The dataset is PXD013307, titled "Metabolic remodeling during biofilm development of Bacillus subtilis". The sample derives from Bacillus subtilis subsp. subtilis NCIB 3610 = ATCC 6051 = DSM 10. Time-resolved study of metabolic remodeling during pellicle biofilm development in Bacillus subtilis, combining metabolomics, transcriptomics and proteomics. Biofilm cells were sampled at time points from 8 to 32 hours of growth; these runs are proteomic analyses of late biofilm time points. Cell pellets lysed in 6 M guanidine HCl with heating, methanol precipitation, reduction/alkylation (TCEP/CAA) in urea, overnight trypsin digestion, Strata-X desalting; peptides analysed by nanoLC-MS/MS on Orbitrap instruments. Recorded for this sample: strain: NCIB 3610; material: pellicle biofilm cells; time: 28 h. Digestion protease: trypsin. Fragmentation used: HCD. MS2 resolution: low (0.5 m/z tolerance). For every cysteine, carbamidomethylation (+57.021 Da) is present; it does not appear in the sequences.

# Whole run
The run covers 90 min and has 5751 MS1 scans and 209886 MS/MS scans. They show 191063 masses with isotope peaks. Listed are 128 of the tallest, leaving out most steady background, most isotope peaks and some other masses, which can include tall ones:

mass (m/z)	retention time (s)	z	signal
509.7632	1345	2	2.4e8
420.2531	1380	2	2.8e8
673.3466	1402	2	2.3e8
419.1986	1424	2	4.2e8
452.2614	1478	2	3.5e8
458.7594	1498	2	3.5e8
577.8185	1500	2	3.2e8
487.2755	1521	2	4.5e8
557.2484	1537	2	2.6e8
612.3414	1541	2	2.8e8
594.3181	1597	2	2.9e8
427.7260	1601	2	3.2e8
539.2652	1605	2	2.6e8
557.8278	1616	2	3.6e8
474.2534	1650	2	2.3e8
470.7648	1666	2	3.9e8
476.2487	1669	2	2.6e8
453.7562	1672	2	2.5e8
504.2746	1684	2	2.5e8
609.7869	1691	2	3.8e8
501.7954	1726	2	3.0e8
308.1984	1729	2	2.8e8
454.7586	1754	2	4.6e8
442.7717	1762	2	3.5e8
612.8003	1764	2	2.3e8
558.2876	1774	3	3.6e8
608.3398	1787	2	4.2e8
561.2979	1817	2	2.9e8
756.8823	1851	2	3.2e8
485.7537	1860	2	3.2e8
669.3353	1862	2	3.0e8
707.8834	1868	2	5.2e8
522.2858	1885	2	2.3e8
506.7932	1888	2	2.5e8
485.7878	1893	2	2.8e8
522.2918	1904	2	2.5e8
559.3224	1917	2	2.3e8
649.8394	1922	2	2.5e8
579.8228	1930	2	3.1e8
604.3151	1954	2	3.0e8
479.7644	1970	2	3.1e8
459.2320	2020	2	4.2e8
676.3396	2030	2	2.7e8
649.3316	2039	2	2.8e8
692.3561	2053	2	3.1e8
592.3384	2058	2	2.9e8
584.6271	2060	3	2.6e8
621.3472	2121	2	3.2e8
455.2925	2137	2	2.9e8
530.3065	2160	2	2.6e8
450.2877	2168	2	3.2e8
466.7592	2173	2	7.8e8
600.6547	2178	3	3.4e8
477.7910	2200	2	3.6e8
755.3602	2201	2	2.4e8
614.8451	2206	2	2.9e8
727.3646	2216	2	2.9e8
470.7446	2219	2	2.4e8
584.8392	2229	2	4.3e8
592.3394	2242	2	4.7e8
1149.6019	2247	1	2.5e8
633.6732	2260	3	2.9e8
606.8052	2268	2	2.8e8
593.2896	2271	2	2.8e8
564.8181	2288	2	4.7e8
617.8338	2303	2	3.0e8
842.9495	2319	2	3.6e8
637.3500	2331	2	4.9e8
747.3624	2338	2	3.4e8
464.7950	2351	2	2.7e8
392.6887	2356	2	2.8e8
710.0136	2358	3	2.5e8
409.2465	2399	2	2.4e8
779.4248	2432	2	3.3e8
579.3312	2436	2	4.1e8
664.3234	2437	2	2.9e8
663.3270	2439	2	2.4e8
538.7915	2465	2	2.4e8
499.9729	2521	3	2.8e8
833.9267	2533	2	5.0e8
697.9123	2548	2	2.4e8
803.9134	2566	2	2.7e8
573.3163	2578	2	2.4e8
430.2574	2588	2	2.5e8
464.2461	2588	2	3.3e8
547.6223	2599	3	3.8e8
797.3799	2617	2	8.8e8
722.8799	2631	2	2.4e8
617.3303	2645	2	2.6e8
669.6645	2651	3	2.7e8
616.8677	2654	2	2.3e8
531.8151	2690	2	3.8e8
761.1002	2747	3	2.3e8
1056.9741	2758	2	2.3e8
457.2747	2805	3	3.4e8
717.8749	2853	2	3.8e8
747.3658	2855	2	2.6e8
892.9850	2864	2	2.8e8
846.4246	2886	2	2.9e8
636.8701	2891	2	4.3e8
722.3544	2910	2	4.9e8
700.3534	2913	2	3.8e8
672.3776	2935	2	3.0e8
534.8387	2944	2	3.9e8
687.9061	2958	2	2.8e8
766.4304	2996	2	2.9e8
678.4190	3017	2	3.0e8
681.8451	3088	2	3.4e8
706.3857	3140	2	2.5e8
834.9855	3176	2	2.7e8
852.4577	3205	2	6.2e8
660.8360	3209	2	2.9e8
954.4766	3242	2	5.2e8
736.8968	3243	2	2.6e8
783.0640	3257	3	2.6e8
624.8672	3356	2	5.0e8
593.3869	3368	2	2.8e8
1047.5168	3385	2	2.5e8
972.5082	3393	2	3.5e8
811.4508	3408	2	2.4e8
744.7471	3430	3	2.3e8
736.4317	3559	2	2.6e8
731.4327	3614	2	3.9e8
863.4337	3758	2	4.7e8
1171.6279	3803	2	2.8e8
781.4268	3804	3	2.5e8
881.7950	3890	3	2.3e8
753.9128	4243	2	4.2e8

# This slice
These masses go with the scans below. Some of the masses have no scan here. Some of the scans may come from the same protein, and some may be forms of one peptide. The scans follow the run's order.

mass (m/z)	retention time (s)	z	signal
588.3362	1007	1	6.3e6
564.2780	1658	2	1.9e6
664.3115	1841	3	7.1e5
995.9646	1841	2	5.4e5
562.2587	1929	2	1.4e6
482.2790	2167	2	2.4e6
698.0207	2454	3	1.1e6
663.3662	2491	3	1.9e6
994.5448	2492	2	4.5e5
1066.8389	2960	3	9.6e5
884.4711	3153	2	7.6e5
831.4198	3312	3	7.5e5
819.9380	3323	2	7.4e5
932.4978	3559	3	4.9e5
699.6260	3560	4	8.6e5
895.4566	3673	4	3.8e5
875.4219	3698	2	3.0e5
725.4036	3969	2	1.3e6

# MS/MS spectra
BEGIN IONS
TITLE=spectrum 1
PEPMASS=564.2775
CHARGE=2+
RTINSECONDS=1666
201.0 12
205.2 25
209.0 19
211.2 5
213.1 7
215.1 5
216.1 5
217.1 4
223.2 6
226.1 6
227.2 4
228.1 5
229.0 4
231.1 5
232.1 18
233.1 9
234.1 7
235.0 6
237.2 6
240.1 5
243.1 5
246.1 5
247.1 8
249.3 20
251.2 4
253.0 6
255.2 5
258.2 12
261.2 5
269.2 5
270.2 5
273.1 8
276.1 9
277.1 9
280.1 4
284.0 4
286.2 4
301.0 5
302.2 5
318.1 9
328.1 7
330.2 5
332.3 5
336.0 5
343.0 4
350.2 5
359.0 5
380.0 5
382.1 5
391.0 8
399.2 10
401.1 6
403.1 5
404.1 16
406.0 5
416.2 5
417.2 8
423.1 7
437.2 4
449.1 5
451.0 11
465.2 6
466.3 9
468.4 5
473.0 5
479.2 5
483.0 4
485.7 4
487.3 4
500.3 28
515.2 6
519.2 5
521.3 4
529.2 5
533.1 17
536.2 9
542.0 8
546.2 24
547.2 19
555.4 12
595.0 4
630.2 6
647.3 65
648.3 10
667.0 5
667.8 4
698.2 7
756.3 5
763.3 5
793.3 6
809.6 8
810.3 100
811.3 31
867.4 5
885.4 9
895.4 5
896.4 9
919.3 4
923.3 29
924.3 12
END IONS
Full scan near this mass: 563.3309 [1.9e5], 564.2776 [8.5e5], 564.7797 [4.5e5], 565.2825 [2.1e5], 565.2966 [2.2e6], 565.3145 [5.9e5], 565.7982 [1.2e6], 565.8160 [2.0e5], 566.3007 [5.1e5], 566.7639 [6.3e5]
Interpretation: GFIYNEQTR (secure, 99%)
Protein: ESX secretion system protein YukB (yukB, C0SPA7)
Peaks accounted for: 276.1 is y2; 404.1 is y3; 533.1 is y4; 647.3 is y5; 810.3 is y6; 923.3 is y7; 318.1 is b3; 515.2 is y4-H2O; 630.2 is y5-NH3; 793.3 is y6-NH3; 258.2 is y2-H2O or y4-H2O^2; 555.4 is parent-H2O^2; 648.3 is y5+i; 811.3 is y6+i; 924.3 is y7+i

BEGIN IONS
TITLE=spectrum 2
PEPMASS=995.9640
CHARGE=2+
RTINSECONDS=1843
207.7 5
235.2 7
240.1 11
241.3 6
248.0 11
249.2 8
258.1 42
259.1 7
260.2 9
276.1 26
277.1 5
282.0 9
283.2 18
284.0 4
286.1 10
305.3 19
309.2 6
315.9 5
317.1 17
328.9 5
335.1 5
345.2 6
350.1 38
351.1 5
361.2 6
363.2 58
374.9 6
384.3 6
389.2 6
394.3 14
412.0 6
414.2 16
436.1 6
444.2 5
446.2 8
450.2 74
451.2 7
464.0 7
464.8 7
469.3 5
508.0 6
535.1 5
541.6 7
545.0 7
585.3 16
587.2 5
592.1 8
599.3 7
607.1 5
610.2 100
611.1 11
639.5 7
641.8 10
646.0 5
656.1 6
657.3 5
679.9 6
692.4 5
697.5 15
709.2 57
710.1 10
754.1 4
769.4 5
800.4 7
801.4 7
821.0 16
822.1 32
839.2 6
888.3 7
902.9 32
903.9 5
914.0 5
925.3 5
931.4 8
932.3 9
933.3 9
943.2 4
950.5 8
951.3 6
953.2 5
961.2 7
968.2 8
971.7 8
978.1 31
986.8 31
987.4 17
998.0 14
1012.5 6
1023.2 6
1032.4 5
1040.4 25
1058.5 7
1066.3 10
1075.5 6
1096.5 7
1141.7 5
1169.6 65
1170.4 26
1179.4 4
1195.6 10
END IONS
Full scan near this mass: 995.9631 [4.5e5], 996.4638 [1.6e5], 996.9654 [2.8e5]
Interpretation: SVYFTGNRDEIVCSSEK (secure, 99%)
Protein: ESX secretion system protein YukB (yukB, C0SPA7)
Peaks accounted for: 276.1 is y2; 363.2 is y3; 450.2 is y4; 610.2 is y5; 709.2 is y6; 822.1 is y7; 1066.3 is y9; 697.5 is y12^2; 902.9 is y15^2; 350.1 is b3; 769.4 is b7; 925.3 is b8; 1040.4 is b9; 1169.6 is b10; 585.3 is b10^2; 641.8 is b11^2; 258.1 is y2-H2O; 345.2 is y3-H2O; 592.1 is y5-H2O; 469.3 is a4; 986.8 is parent-H2O^2; 351.1 is b3+i; 451.2 is y4+i; 611.1 is y5+i; 710.1 is y6+i; 1170.4 is b10+i

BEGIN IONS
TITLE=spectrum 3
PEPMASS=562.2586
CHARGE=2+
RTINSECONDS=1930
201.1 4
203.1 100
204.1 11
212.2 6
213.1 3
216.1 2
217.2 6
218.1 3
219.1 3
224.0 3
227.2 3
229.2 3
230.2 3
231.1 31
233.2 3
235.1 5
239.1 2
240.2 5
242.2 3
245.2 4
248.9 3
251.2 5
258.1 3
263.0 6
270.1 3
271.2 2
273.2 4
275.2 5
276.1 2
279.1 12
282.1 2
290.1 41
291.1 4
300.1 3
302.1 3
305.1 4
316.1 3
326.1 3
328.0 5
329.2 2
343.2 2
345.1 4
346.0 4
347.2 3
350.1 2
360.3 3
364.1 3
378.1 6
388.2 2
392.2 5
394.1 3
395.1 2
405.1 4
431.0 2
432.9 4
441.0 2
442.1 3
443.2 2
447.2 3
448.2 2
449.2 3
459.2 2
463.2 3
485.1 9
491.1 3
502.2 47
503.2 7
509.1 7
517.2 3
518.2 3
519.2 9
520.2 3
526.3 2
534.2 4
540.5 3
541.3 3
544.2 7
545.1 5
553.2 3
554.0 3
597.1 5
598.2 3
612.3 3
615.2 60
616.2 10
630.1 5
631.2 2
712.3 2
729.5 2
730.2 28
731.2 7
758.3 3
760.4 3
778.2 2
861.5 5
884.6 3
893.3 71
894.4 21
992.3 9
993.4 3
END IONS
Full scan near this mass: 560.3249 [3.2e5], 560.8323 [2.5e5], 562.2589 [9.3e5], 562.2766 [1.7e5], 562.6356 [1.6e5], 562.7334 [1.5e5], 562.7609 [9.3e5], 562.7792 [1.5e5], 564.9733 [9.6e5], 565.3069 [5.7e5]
Interpretation: MVYDLPDDR (secure, 99%)
Protein: ESX secretion system protein YukB (yukB, C0SPA7)
Peaks accounted for: 290.1 is y2; 405.1 is y3; 502.2 is y4; 615.2 is y5; 730.2 is y6; 893.3 is y7; 992.3 is y8; 231.1 is b2; 394.1 is b3; 509.1 is b4; 485.1 is y4-NH3; 712.3 is y6-H2O; 491.1 is b4-H2O; 203.1 is a2; 503.2 is y4+i; 616.2 is y5+i; 731.2 is y6+i; 894.4 is y7+i; 993.4 is y8+i

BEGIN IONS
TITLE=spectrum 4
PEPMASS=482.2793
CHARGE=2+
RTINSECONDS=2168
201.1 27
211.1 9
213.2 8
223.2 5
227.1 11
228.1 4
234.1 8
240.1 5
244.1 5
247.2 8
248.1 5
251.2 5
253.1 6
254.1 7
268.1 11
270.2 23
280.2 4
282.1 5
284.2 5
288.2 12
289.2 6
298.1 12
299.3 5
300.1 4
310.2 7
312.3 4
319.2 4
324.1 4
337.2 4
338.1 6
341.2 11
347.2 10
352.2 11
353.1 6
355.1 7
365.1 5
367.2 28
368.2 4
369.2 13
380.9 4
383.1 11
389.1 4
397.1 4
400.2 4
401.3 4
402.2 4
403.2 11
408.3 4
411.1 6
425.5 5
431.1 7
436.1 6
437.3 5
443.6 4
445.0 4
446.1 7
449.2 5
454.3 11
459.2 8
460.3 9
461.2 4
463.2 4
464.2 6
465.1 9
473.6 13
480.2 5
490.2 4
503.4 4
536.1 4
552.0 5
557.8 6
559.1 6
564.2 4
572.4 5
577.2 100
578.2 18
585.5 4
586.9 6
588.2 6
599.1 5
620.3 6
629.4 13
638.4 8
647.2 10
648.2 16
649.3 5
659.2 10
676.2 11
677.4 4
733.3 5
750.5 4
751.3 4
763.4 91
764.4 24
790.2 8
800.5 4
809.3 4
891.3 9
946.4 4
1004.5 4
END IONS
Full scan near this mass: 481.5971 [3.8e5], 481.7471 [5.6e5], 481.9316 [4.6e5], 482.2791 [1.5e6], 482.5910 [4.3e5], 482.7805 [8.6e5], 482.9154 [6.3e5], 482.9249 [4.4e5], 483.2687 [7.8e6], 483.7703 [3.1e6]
Interpretation: SLSVPIGYK (secure, 99%)
Protein: ESX secretion system protein YukB (yukB, C0SPA7)
Peaks accounted for: 310.2 is y2; 367.2 is y3; 480.2 is y4; 577.2 is y5; 676.2 is y6; 763.4 is y7; 201.1 is b2; 288.2 is b3; 463.2 is y4-NH3; 270.2 is b3-H2O; 369.2 is b4-H2O; 368.2 is y3+i; 578.2 is y5+i; 764.4 is y7+i

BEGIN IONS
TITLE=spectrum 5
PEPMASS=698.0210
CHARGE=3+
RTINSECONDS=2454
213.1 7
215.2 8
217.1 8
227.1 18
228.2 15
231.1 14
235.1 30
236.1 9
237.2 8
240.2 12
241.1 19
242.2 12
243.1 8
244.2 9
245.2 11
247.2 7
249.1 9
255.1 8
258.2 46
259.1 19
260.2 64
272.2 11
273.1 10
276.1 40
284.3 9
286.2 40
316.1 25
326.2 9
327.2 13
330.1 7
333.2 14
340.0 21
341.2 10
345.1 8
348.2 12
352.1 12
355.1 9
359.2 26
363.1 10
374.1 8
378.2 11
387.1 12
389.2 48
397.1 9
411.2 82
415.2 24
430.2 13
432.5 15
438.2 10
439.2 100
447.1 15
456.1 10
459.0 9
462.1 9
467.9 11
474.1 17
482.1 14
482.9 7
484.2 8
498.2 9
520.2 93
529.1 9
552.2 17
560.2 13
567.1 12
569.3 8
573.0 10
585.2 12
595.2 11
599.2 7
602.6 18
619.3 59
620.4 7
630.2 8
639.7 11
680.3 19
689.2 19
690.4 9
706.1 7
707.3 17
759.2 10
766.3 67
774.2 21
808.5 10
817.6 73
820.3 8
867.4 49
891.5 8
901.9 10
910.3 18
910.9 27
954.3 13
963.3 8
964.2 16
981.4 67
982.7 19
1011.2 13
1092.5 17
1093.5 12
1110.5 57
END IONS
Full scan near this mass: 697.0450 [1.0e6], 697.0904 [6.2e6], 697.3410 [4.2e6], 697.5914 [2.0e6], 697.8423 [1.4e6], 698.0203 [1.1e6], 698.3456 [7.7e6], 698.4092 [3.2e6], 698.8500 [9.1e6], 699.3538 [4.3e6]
Interpretation: AGGSWSVRPESGTIFLNGEK (secure, 99%)
Protein: ESX secretion system protein YukB (yukB, C0SPA7)
Peaks accounted for: 276.1 is y2; 333.2 is y3; 447.1 is y4; 560.2 is y5; 707.3 is y6; 820.3 is y7; 774.2 is y14^2; 817.6 is y15^2; 954.3 is y17^2; 1011.2 is y19^2; 255.1 is b4-H2O

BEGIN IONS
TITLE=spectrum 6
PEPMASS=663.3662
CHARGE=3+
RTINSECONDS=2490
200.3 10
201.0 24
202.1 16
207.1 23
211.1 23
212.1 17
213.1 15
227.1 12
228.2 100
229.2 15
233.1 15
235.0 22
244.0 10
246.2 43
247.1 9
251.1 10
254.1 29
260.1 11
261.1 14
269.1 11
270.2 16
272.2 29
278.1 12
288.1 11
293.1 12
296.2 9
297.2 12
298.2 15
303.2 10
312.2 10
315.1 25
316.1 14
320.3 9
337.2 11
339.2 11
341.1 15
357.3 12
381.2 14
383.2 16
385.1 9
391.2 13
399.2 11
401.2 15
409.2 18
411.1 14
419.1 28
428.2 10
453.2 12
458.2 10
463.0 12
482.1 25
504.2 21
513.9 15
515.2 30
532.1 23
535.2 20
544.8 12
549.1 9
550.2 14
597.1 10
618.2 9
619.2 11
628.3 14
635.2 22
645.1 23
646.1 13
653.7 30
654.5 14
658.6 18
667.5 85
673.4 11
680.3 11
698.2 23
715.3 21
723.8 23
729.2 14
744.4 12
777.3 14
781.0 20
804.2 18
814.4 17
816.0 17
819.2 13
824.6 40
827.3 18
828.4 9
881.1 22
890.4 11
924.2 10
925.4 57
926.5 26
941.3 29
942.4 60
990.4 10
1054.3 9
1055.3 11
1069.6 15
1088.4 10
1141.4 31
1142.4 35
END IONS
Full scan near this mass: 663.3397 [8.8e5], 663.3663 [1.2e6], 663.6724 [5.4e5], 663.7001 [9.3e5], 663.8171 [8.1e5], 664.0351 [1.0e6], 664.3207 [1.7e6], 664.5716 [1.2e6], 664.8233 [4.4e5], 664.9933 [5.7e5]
Interpretation: LNLSNLPSSHPVTIGPDVK (secure, 99%)
Protein: ESX secretion system protein YukB (yukB, C0SPA7)
Peaks accounted for: 246.2 is y2; 458.2 is y4; 515.2 is y5; 628.3 is y6; 925.4 is y9; 667.5 is y13^2; 723.8 is y14^2; 781.0 is y15^2; 824.6 is y16^2; 881.1 is y17^2; 341.1 is b3; 428.2 is b4; 814.4 is b16^2; 228.2 is b2 or y2-H2O

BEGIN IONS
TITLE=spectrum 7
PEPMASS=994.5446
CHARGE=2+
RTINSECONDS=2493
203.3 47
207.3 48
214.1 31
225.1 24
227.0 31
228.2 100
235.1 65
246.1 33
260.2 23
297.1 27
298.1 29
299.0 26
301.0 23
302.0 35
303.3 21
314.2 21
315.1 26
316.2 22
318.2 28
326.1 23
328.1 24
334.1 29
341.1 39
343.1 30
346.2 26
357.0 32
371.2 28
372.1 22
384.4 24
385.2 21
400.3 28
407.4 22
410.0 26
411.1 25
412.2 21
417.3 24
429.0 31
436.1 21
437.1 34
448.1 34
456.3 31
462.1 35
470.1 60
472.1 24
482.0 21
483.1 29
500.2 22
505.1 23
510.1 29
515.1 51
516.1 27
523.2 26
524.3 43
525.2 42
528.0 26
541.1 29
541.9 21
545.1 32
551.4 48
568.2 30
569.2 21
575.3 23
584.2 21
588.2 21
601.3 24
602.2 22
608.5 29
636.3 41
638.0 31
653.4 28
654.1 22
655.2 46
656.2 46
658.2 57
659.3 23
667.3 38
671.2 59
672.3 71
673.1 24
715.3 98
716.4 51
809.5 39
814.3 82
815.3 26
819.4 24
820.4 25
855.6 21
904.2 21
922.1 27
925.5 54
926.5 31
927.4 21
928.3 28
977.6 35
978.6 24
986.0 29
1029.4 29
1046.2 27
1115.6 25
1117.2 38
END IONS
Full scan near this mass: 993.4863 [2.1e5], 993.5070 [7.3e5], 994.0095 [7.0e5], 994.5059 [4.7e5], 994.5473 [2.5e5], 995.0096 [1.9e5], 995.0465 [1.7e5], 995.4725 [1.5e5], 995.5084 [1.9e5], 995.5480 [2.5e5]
Same neutral mass as scan 6, in a different charge state and at about the same time. Recurring here: scan 6's b3, y2, y5, y9 and y13^2.
Interpretation: LNLSNLPSSHPVTIGPDVK (secure, 98%)
Protein: ESX secretion system protein YukB (yukB, C0SPA7)
Peaks accounted for: 246.1 is y2; 515.1 is y5; 925.5 is y9; 575.3 is y11^2; 667.3 is y13^2; 341.1 is b3; 655.2 is b6; 343.1 is y3-H2O; 228.2 is b2 or y2-H2O

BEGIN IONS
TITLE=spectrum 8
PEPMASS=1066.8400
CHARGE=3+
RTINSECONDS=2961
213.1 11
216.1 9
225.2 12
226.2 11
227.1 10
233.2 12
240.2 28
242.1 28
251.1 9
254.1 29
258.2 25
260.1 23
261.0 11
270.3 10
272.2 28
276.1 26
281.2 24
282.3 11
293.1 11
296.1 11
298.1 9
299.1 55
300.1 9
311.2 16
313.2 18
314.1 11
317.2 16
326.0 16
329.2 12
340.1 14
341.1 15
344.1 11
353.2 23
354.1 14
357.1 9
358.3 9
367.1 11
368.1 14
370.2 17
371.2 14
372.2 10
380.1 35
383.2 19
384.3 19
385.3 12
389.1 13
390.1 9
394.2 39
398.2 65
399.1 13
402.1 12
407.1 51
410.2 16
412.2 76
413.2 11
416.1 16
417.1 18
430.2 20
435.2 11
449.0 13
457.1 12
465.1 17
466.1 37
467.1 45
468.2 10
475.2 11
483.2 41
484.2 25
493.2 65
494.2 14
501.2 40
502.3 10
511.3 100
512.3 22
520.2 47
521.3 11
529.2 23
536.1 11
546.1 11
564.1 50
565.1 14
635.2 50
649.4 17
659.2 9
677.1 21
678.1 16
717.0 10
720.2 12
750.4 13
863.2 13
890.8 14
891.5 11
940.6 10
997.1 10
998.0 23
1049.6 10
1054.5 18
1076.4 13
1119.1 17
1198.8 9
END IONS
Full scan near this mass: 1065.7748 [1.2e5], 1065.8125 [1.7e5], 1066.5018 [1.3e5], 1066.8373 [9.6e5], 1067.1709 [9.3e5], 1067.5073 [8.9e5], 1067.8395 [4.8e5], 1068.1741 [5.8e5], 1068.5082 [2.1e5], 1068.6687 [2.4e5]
Interpretation: LGTGTVPSSYEINMSGGDLANRDIDDLMEK (probable, 90%)
Protein: ESX secretion system protein YukB (yukB, C0SPA7)
Peaks accounted for: 276.1 is y2; 407.1 is y3; 520.2 is y4; 635.2 is y5; 750.4 is y6; 272.2 is b3; 329.2 is b4; 430.2 is b5; 529.2 is b6; 389.1 is y3-H2O; 254.1 is b3-H2O; 412.2 is b5-H2O; 511.3 is b6-H2O; 501.2 is a6; 940.6 is y17^2 or b19^2; 413.2 is b5-H2O+i; 512.3 is b6-H2O+i; 521.3 is y4+i

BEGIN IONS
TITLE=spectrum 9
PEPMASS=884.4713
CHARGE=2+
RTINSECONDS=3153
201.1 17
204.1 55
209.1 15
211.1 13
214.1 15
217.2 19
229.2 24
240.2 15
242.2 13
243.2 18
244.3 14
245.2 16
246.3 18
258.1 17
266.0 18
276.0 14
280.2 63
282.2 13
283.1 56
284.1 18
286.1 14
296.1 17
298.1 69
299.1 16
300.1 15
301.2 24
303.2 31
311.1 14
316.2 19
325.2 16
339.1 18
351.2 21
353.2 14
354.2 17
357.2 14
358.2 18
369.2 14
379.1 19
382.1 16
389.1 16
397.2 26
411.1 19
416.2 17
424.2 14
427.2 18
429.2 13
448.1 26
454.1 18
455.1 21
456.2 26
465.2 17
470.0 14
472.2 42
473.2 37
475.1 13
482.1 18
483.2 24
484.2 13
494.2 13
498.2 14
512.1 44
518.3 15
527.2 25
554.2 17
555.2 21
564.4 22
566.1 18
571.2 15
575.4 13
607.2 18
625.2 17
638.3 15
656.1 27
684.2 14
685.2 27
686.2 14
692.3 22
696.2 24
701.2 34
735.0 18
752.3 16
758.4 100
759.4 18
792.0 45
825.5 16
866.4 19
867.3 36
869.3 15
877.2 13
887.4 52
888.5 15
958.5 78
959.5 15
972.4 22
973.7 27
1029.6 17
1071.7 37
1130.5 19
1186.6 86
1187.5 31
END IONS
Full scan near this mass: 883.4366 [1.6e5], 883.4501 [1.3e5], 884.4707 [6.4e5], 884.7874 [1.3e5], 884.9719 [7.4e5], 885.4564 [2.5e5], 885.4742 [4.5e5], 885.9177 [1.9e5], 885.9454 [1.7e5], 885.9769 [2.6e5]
Interpretation: NAPVTVDLAEGPMGLVGK (secure, 99%)
Protein: ESX secretion system protein YukB (yukB, C0SPA7)
Peaks accounted for: 204.1 is y2; 303.2 is y3; 416.2 is y4; 701.2 is y7; 758.4 is y8; 887.4 is y9; 958.5 is y10; 1071.7 is y11; 1186.6 is y12; 792.0 is y16^2; 283.1 is b3; 382.1 is b4; 483.2 is b5; 286.1 is y3-NH3; 456.2 is y5-NH3; 266.0 is b3-NH3; 465.2 is b5-H2O; 354.2 is a4; 759.4 is y8+i; 888.5 is y9+i; 959.5 is y10+i; 1187.5 is y12+i

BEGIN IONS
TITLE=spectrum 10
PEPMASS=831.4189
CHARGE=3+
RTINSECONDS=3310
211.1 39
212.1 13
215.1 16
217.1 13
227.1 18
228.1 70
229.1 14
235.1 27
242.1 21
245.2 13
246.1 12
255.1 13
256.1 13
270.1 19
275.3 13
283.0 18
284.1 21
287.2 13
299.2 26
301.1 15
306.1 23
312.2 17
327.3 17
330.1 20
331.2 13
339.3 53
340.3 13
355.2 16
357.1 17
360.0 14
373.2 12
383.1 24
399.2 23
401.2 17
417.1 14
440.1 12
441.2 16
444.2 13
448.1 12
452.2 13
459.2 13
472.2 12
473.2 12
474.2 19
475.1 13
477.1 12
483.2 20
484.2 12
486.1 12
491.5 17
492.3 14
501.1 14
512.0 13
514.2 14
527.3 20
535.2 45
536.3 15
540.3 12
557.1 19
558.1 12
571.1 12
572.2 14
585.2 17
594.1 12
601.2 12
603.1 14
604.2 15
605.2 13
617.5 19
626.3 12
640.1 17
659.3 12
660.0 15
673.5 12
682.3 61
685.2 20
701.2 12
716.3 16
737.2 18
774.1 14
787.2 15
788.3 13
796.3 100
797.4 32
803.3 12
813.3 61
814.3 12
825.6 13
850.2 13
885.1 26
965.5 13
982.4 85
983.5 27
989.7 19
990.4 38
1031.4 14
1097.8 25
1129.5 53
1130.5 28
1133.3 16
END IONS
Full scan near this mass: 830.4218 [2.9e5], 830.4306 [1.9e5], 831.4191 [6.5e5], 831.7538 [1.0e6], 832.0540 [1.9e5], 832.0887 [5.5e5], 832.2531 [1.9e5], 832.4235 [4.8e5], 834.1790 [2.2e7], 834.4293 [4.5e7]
Interpretation: INANTPLKPGDEIFWNFTQMR (uncertain, 50%) / LNANTPLKPGDEIFWNFTQMR (uncertain, 50%)
I/L variants: identical fragment masses.
Protein: ESX secretion system protein YukB (yukB, C0SPA7)
Fragments explained for the first candidate: 306.1 is y2; 535.2 is y4; 682.3 is y5; 796.3 is y6; 982.4 is y7; 1129.5 is y8; 885.1 is y14^2; 990.4 is y16^2; 1133.3 is y19^2; 228.1 is b2; 299.2 is b3; 514.2 is b5; 211.1 is b2-NH3; 536.3 is y4+i; 797.4 is y6+i; 983.5 is y7+i; 1130.5 is y8+i

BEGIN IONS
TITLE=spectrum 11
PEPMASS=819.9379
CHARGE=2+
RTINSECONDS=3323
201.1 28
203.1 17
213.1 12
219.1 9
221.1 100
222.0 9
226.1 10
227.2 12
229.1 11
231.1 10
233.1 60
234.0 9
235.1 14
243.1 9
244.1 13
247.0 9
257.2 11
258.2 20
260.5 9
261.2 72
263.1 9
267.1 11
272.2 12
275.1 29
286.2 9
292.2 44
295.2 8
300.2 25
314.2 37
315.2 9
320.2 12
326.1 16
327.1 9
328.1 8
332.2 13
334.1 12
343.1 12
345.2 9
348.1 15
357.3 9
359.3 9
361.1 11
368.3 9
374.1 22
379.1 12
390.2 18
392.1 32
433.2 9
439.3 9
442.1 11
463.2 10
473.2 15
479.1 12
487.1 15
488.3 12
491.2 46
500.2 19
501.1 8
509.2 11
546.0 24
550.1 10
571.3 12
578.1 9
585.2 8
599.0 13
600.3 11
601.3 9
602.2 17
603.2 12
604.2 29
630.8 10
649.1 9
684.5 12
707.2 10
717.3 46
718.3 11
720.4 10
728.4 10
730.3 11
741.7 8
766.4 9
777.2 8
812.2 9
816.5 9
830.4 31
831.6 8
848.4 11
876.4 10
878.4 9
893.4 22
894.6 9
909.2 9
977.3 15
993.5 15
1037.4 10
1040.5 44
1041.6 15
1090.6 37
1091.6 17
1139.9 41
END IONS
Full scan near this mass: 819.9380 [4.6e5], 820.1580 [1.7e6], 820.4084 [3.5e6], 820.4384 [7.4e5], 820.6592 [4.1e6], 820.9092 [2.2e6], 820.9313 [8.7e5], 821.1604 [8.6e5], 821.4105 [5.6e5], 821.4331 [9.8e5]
Interpretation: SLLWVFYQNNVQK (secure, 99%)
Protein: ESX secretion system protein YukB (yukB, C0SPA7)
Peaks accounted for: 275.1 is y2; 374.1 is y3; 602.2 is y5; 730.3 is y6; 893.4 is y7; 1040.5 is y8; 201.1 is b2; 314.2 is b3; 500.2 is b4; 1037.4 is b8; 585.2 is y5-NH3; 876.4 is y7-NH3; 728.4 is b6-H2O; 286.2 is a3; 571.3 is a5; 501.1 is b4+i; 894.6 is y7+i; 1041.6 is y8+i

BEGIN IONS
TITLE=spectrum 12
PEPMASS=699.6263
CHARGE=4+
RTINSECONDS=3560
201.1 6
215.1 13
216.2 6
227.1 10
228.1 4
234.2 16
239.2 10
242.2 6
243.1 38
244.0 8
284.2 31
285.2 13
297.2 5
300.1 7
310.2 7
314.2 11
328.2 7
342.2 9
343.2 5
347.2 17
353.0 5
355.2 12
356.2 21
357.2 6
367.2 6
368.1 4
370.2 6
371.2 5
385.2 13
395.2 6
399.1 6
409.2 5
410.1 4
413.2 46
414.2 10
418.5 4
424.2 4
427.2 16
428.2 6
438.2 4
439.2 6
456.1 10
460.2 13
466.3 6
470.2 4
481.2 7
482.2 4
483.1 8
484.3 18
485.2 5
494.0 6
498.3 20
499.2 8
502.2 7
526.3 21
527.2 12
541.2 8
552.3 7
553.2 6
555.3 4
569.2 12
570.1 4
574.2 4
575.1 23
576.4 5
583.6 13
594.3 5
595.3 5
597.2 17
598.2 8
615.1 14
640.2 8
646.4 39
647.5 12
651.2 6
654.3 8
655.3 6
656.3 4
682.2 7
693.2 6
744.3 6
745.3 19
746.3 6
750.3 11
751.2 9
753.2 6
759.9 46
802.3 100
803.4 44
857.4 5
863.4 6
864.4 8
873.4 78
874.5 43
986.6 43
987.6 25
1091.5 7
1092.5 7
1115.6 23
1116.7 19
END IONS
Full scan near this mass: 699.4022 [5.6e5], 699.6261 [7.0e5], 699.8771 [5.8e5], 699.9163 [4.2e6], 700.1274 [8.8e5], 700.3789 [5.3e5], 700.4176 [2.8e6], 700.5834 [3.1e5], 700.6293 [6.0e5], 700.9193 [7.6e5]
Interpretation: TLNHQVGITNSIPETVSFLELFHAK (secure, 99%)
Protein: ESX secretion system protein YukB (yukB, C0SPA7)
Peaks accounted for: 355.2 is y3; 502.2 is y4; 857.4 is y7; 1091.5 is y9; 646.4 is y11^2; 215.1 is b2; 466.3 is b4; 594.3 is b5; 347.2 is b6^2; 750.3 is b7; 863.4 is b8; 483.1 is b9^2; 583.6 is b11^2; 640.2 is b12^2; 484.3 is y4-H2O; 986.6 is y8-H2O; 987.6 is y8-H2O+i

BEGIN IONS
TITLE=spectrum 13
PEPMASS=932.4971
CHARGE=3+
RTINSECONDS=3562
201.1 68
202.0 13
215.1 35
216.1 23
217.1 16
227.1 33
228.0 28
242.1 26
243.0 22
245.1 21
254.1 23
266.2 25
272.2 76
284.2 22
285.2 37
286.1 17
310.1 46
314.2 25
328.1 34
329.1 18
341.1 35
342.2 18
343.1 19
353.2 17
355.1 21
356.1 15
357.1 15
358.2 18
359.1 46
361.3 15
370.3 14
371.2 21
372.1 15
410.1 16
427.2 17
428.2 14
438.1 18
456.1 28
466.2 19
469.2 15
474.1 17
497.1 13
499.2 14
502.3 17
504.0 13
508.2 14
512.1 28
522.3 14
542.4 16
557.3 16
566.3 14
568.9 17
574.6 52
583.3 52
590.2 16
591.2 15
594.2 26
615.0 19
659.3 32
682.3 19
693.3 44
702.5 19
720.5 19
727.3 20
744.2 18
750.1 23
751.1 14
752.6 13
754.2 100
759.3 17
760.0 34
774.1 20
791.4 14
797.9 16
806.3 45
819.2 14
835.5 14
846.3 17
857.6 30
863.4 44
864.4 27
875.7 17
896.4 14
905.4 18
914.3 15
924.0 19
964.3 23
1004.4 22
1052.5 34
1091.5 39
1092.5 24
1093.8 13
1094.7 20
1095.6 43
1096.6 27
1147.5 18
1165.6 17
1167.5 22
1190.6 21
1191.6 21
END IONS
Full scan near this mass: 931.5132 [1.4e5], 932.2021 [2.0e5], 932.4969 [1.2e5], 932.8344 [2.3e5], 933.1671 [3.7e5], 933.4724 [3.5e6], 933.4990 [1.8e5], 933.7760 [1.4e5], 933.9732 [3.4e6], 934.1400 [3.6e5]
Same neutral mass as scan 12, in a different charge state and at about the same time. The peaks in common include that scan's b4, b5, b8, b11^2, y3, y4, y7 and y9.
Interpretation: TLNHQVGITNSIPETVSFLELFHAK (secure, 99%)
Protein: ESX secretion system protein YukB (yukB, C0SPA7)
Peaks accounted for: 355.1 is y3; 502.3 is y4; 857.6 is y7; 1004.4 is y8; 1091.5 is y9; 1190.6 is y10; 759.3 is y13^2; 1052.5 is y19^2; 215.1 is b2; 466.2 is b4; 594.2 is b5; 693.3 is b6; 863.4 is b8; 583.3 is b11^2; 896.4 is b17^2; 201.1 is y2-NH3; 438.1 is a4; 835.5 is a8; 1147.5 is b21^2 or b11-H2O; 1165.6 is b11 or y21^2; 864.4 is b8+i; 1092.5 is y9+i

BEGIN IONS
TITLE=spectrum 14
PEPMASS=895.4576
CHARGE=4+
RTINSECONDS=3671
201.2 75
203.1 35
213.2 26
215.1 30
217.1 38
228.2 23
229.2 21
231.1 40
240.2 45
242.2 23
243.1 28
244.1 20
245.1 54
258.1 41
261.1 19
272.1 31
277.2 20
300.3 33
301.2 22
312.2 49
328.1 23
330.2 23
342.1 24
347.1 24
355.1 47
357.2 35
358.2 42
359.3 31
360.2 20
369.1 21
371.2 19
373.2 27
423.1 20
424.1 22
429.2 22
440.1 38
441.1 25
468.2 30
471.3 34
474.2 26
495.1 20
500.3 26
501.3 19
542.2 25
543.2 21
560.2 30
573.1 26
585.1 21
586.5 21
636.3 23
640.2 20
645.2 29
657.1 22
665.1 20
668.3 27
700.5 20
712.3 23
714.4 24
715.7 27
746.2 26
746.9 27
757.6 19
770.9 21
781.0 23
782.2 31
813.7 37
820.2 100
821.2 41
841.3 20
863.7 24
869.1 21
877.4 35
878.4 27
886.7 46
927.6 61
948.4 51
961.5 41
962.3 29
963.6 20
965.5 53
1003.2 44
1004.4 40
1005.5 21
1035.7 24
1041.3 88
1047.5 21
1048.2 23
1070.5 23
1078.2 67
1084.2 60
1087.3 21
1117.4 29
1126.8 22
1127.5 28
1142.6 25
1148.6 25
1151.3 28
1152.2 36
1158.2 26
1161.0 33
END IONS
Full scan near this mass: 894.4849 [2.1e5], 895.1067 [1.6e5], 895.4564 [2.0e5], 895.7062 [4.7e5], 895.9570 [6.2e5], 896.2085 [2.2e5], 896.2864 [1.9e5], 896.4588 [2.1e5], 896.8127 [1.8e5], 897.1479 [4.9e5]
Interpretation: VTEQDLLEIVHYAQFETALTETVKPSTEMQK (secure, 99%)
Protein: ESX secretion system protein YukB (yukB, C0SPA7)
Peaks accounted for: 636.3 is y5; 820.2 is y7; 948.4 is y8; 1047.5 is y9; 1148.6 is y10; 813.7 is y21^3; 927.6 is y24^3; 1084.2 is y28^3; 201.2 is b2; 330.2 is b3; 573.1 is b5; 1041.3 is y27^3 or b9; 1142.6 is b20-H2O^2 or y20-H2O^2; 1151.3 is y20^2 or b20^2; 821.2 is y7+i

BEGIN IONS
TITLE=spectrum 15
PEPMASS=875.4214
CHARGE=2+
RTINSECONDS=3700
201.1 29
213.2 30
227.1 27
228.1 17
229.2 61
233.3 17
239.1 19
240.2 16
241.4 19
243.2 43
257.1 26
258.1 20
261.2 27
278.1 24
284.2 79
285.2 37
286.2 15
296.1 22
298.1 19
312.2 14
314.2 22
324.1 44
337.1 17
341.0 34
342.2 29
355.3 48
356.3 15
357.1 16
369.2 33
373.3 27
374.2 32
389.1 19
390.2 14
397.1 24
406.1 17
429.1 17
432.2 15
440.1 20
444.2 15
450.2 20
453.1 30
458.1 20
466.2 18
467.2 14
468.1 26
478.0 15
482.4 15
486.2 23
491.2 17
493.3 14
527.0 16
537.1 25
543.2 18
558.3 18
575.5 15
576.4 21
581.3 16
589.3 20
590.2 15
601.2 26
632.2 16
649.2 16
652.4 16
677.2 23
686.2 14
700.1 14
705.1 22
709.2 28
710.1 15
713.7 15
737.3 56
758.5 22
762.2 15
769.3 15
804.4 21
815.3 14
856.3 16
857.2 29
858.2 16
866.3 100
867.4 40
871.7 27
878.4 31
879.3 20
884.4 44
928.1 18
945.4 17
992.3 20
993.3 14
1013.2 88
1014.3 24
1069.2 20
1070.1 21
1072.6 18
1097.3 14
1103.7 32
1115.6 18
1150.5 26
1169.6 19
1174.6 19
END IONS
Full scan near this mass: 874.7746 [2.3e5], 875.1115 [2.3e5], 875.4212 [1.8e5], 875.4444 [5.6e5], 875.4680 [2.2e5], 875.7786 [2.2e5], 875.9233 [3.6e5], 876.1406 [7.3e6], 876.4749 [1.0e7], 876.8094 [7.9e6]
Interpretation: [-17.0265]-QVLEFHFPSFEQMK (secure, 99%)
Protein: ESX secretion system protein YukB (yukB, C0SPA7)
Peaks accounted for: 278.1 is y2; 406.1 is y3; 769.3 is y6; 1150.5 is y9; 649.2 is y10^2; 713.7 is y11^2; 324.1 is b3; 453.1 is b4; 737.3 is b6; 884.4 is b7; 389.1 is y3-NH3; 296.1 is a3

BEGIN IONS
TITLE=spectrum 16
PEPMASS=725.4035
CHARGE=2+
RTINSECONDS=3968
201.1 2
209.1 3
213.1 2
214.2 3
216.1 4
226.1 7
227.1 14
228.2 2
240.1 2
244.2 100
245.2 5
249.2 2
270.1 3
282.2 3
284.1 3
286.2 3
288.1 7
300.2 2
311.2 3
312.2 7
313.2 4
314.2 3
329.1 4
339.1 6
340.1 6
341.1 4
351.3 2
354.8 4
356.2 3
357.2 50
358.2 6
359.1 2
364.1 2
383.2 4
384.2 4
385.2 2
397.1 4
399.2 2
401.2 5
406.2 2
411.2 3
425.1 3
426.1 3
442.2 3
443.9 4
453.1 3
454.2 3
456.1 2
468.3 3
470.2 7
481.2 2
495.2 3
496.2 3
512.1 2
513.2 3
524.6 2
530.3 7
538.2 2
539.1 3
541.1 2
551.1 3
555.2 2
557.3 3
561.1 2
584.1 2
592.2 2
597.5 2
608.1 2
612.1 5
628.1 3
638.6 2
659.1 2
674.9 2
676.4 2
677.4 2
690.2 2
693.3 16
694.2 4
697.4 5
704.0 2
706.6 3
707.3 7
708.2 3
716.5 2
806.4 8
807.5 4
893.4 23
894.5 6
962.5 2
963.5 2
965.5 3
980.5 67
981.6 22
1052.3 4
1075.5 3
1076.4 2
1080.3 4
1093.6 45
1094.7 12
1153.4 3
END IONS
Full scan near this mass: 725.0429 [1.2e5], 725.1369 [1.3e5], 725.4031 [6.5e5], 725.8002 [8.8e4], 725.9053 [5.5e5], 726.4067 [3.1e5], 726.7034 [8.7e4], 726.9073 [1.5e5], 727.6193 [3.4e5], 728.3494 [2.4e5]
Interpretation: DQLLSSLYELIR (secure, 99%)
Protein: ESX secretion system protein YukB (yukB, C0SPA7)
Peaks accounted for: 288.1 is y2; 401.2 is y3; 530.3 is y4; 693.3 is y5; 806.4 is y6; 893.4 is y7; 980.5 is y8; 1093.6 is y9; 244.2 is b2; 357.2 is b3; 470.2 is b4; 557.3 is b5; 270.1 is y2-H2O; 962.5 is y8-H2O; 226.1 is b2-H2O; 227.1 is b2-NH3; 339.1 is b3-H2O; 453.1 is b4-NH3; 216.1 is a2; 329.1 is a3; 442.2 is a4; 358.2 is b3+i; 694.2 is y5+i; 807.5 is y6+i; 894.5 is y7+i; 981.6 is y8+i; 1094.7 is y9+i

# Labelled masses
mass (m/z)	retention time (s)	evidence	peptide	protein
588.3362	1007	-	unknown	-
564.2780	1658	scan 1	GFIYNEQTR	yukB
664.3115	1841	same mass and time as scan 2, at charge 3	SVYFTGNRDEIVCSSEK	yukB
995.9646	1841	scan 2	SVYFTGNRDEIVCSSEK	yukB
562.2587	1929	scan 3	MVYDLPDDR	yukB
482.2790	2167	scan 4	SLSVPIGYK	yukB
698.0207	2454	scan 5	AGGSWSVRPESGTIFLNGEK	yukB
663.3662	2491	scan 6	LNLSNLPSSHPVTIGPDVK	yukB
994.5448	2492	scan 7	LNLSNLPSSHPVTIGPDVK	yukB
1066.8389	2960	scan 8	LGTGTVPSSYEINMSGGDLANRDIDDLMEK	yukB
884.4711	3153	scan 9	NAPVTVDLAEGPMGLVGK	yukB
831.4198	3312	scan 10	INANTPLKPGDEIFWNFTQMR (I or L uncertain)	yukB
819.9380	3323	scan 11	SLLWVFYQNNVQK	yukB
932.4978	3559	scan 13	TLNHQVGITNSIPETVSFLELFHAK	yukB
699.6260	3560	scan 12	TLNHQVGITNSIPETVSFLELFHAK	yukB
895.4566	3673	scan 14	VTEQDLLEIVHYAQFETALTETVKPSTEMQK	yukB
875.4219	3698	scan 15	[-17.0265]-QVLEFHFPSFEQMK	yukB
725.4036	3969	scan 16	DQLLSSLYELIR	yukB

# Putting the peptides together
- Scans 1, 2, 3, 4, 5, 6, 7, 8, 9, 10, 11, 12, 13, 14, 15 and 16: 14 peptides of ESX secretion system protein YukB (yukB, C0SPA7). These scans cover residues 2-33, 98-114, 139-210, 221-229, 329-342, 367-396, 409-426, 482-502, 608-632 and 651-659 of its 1495 residues.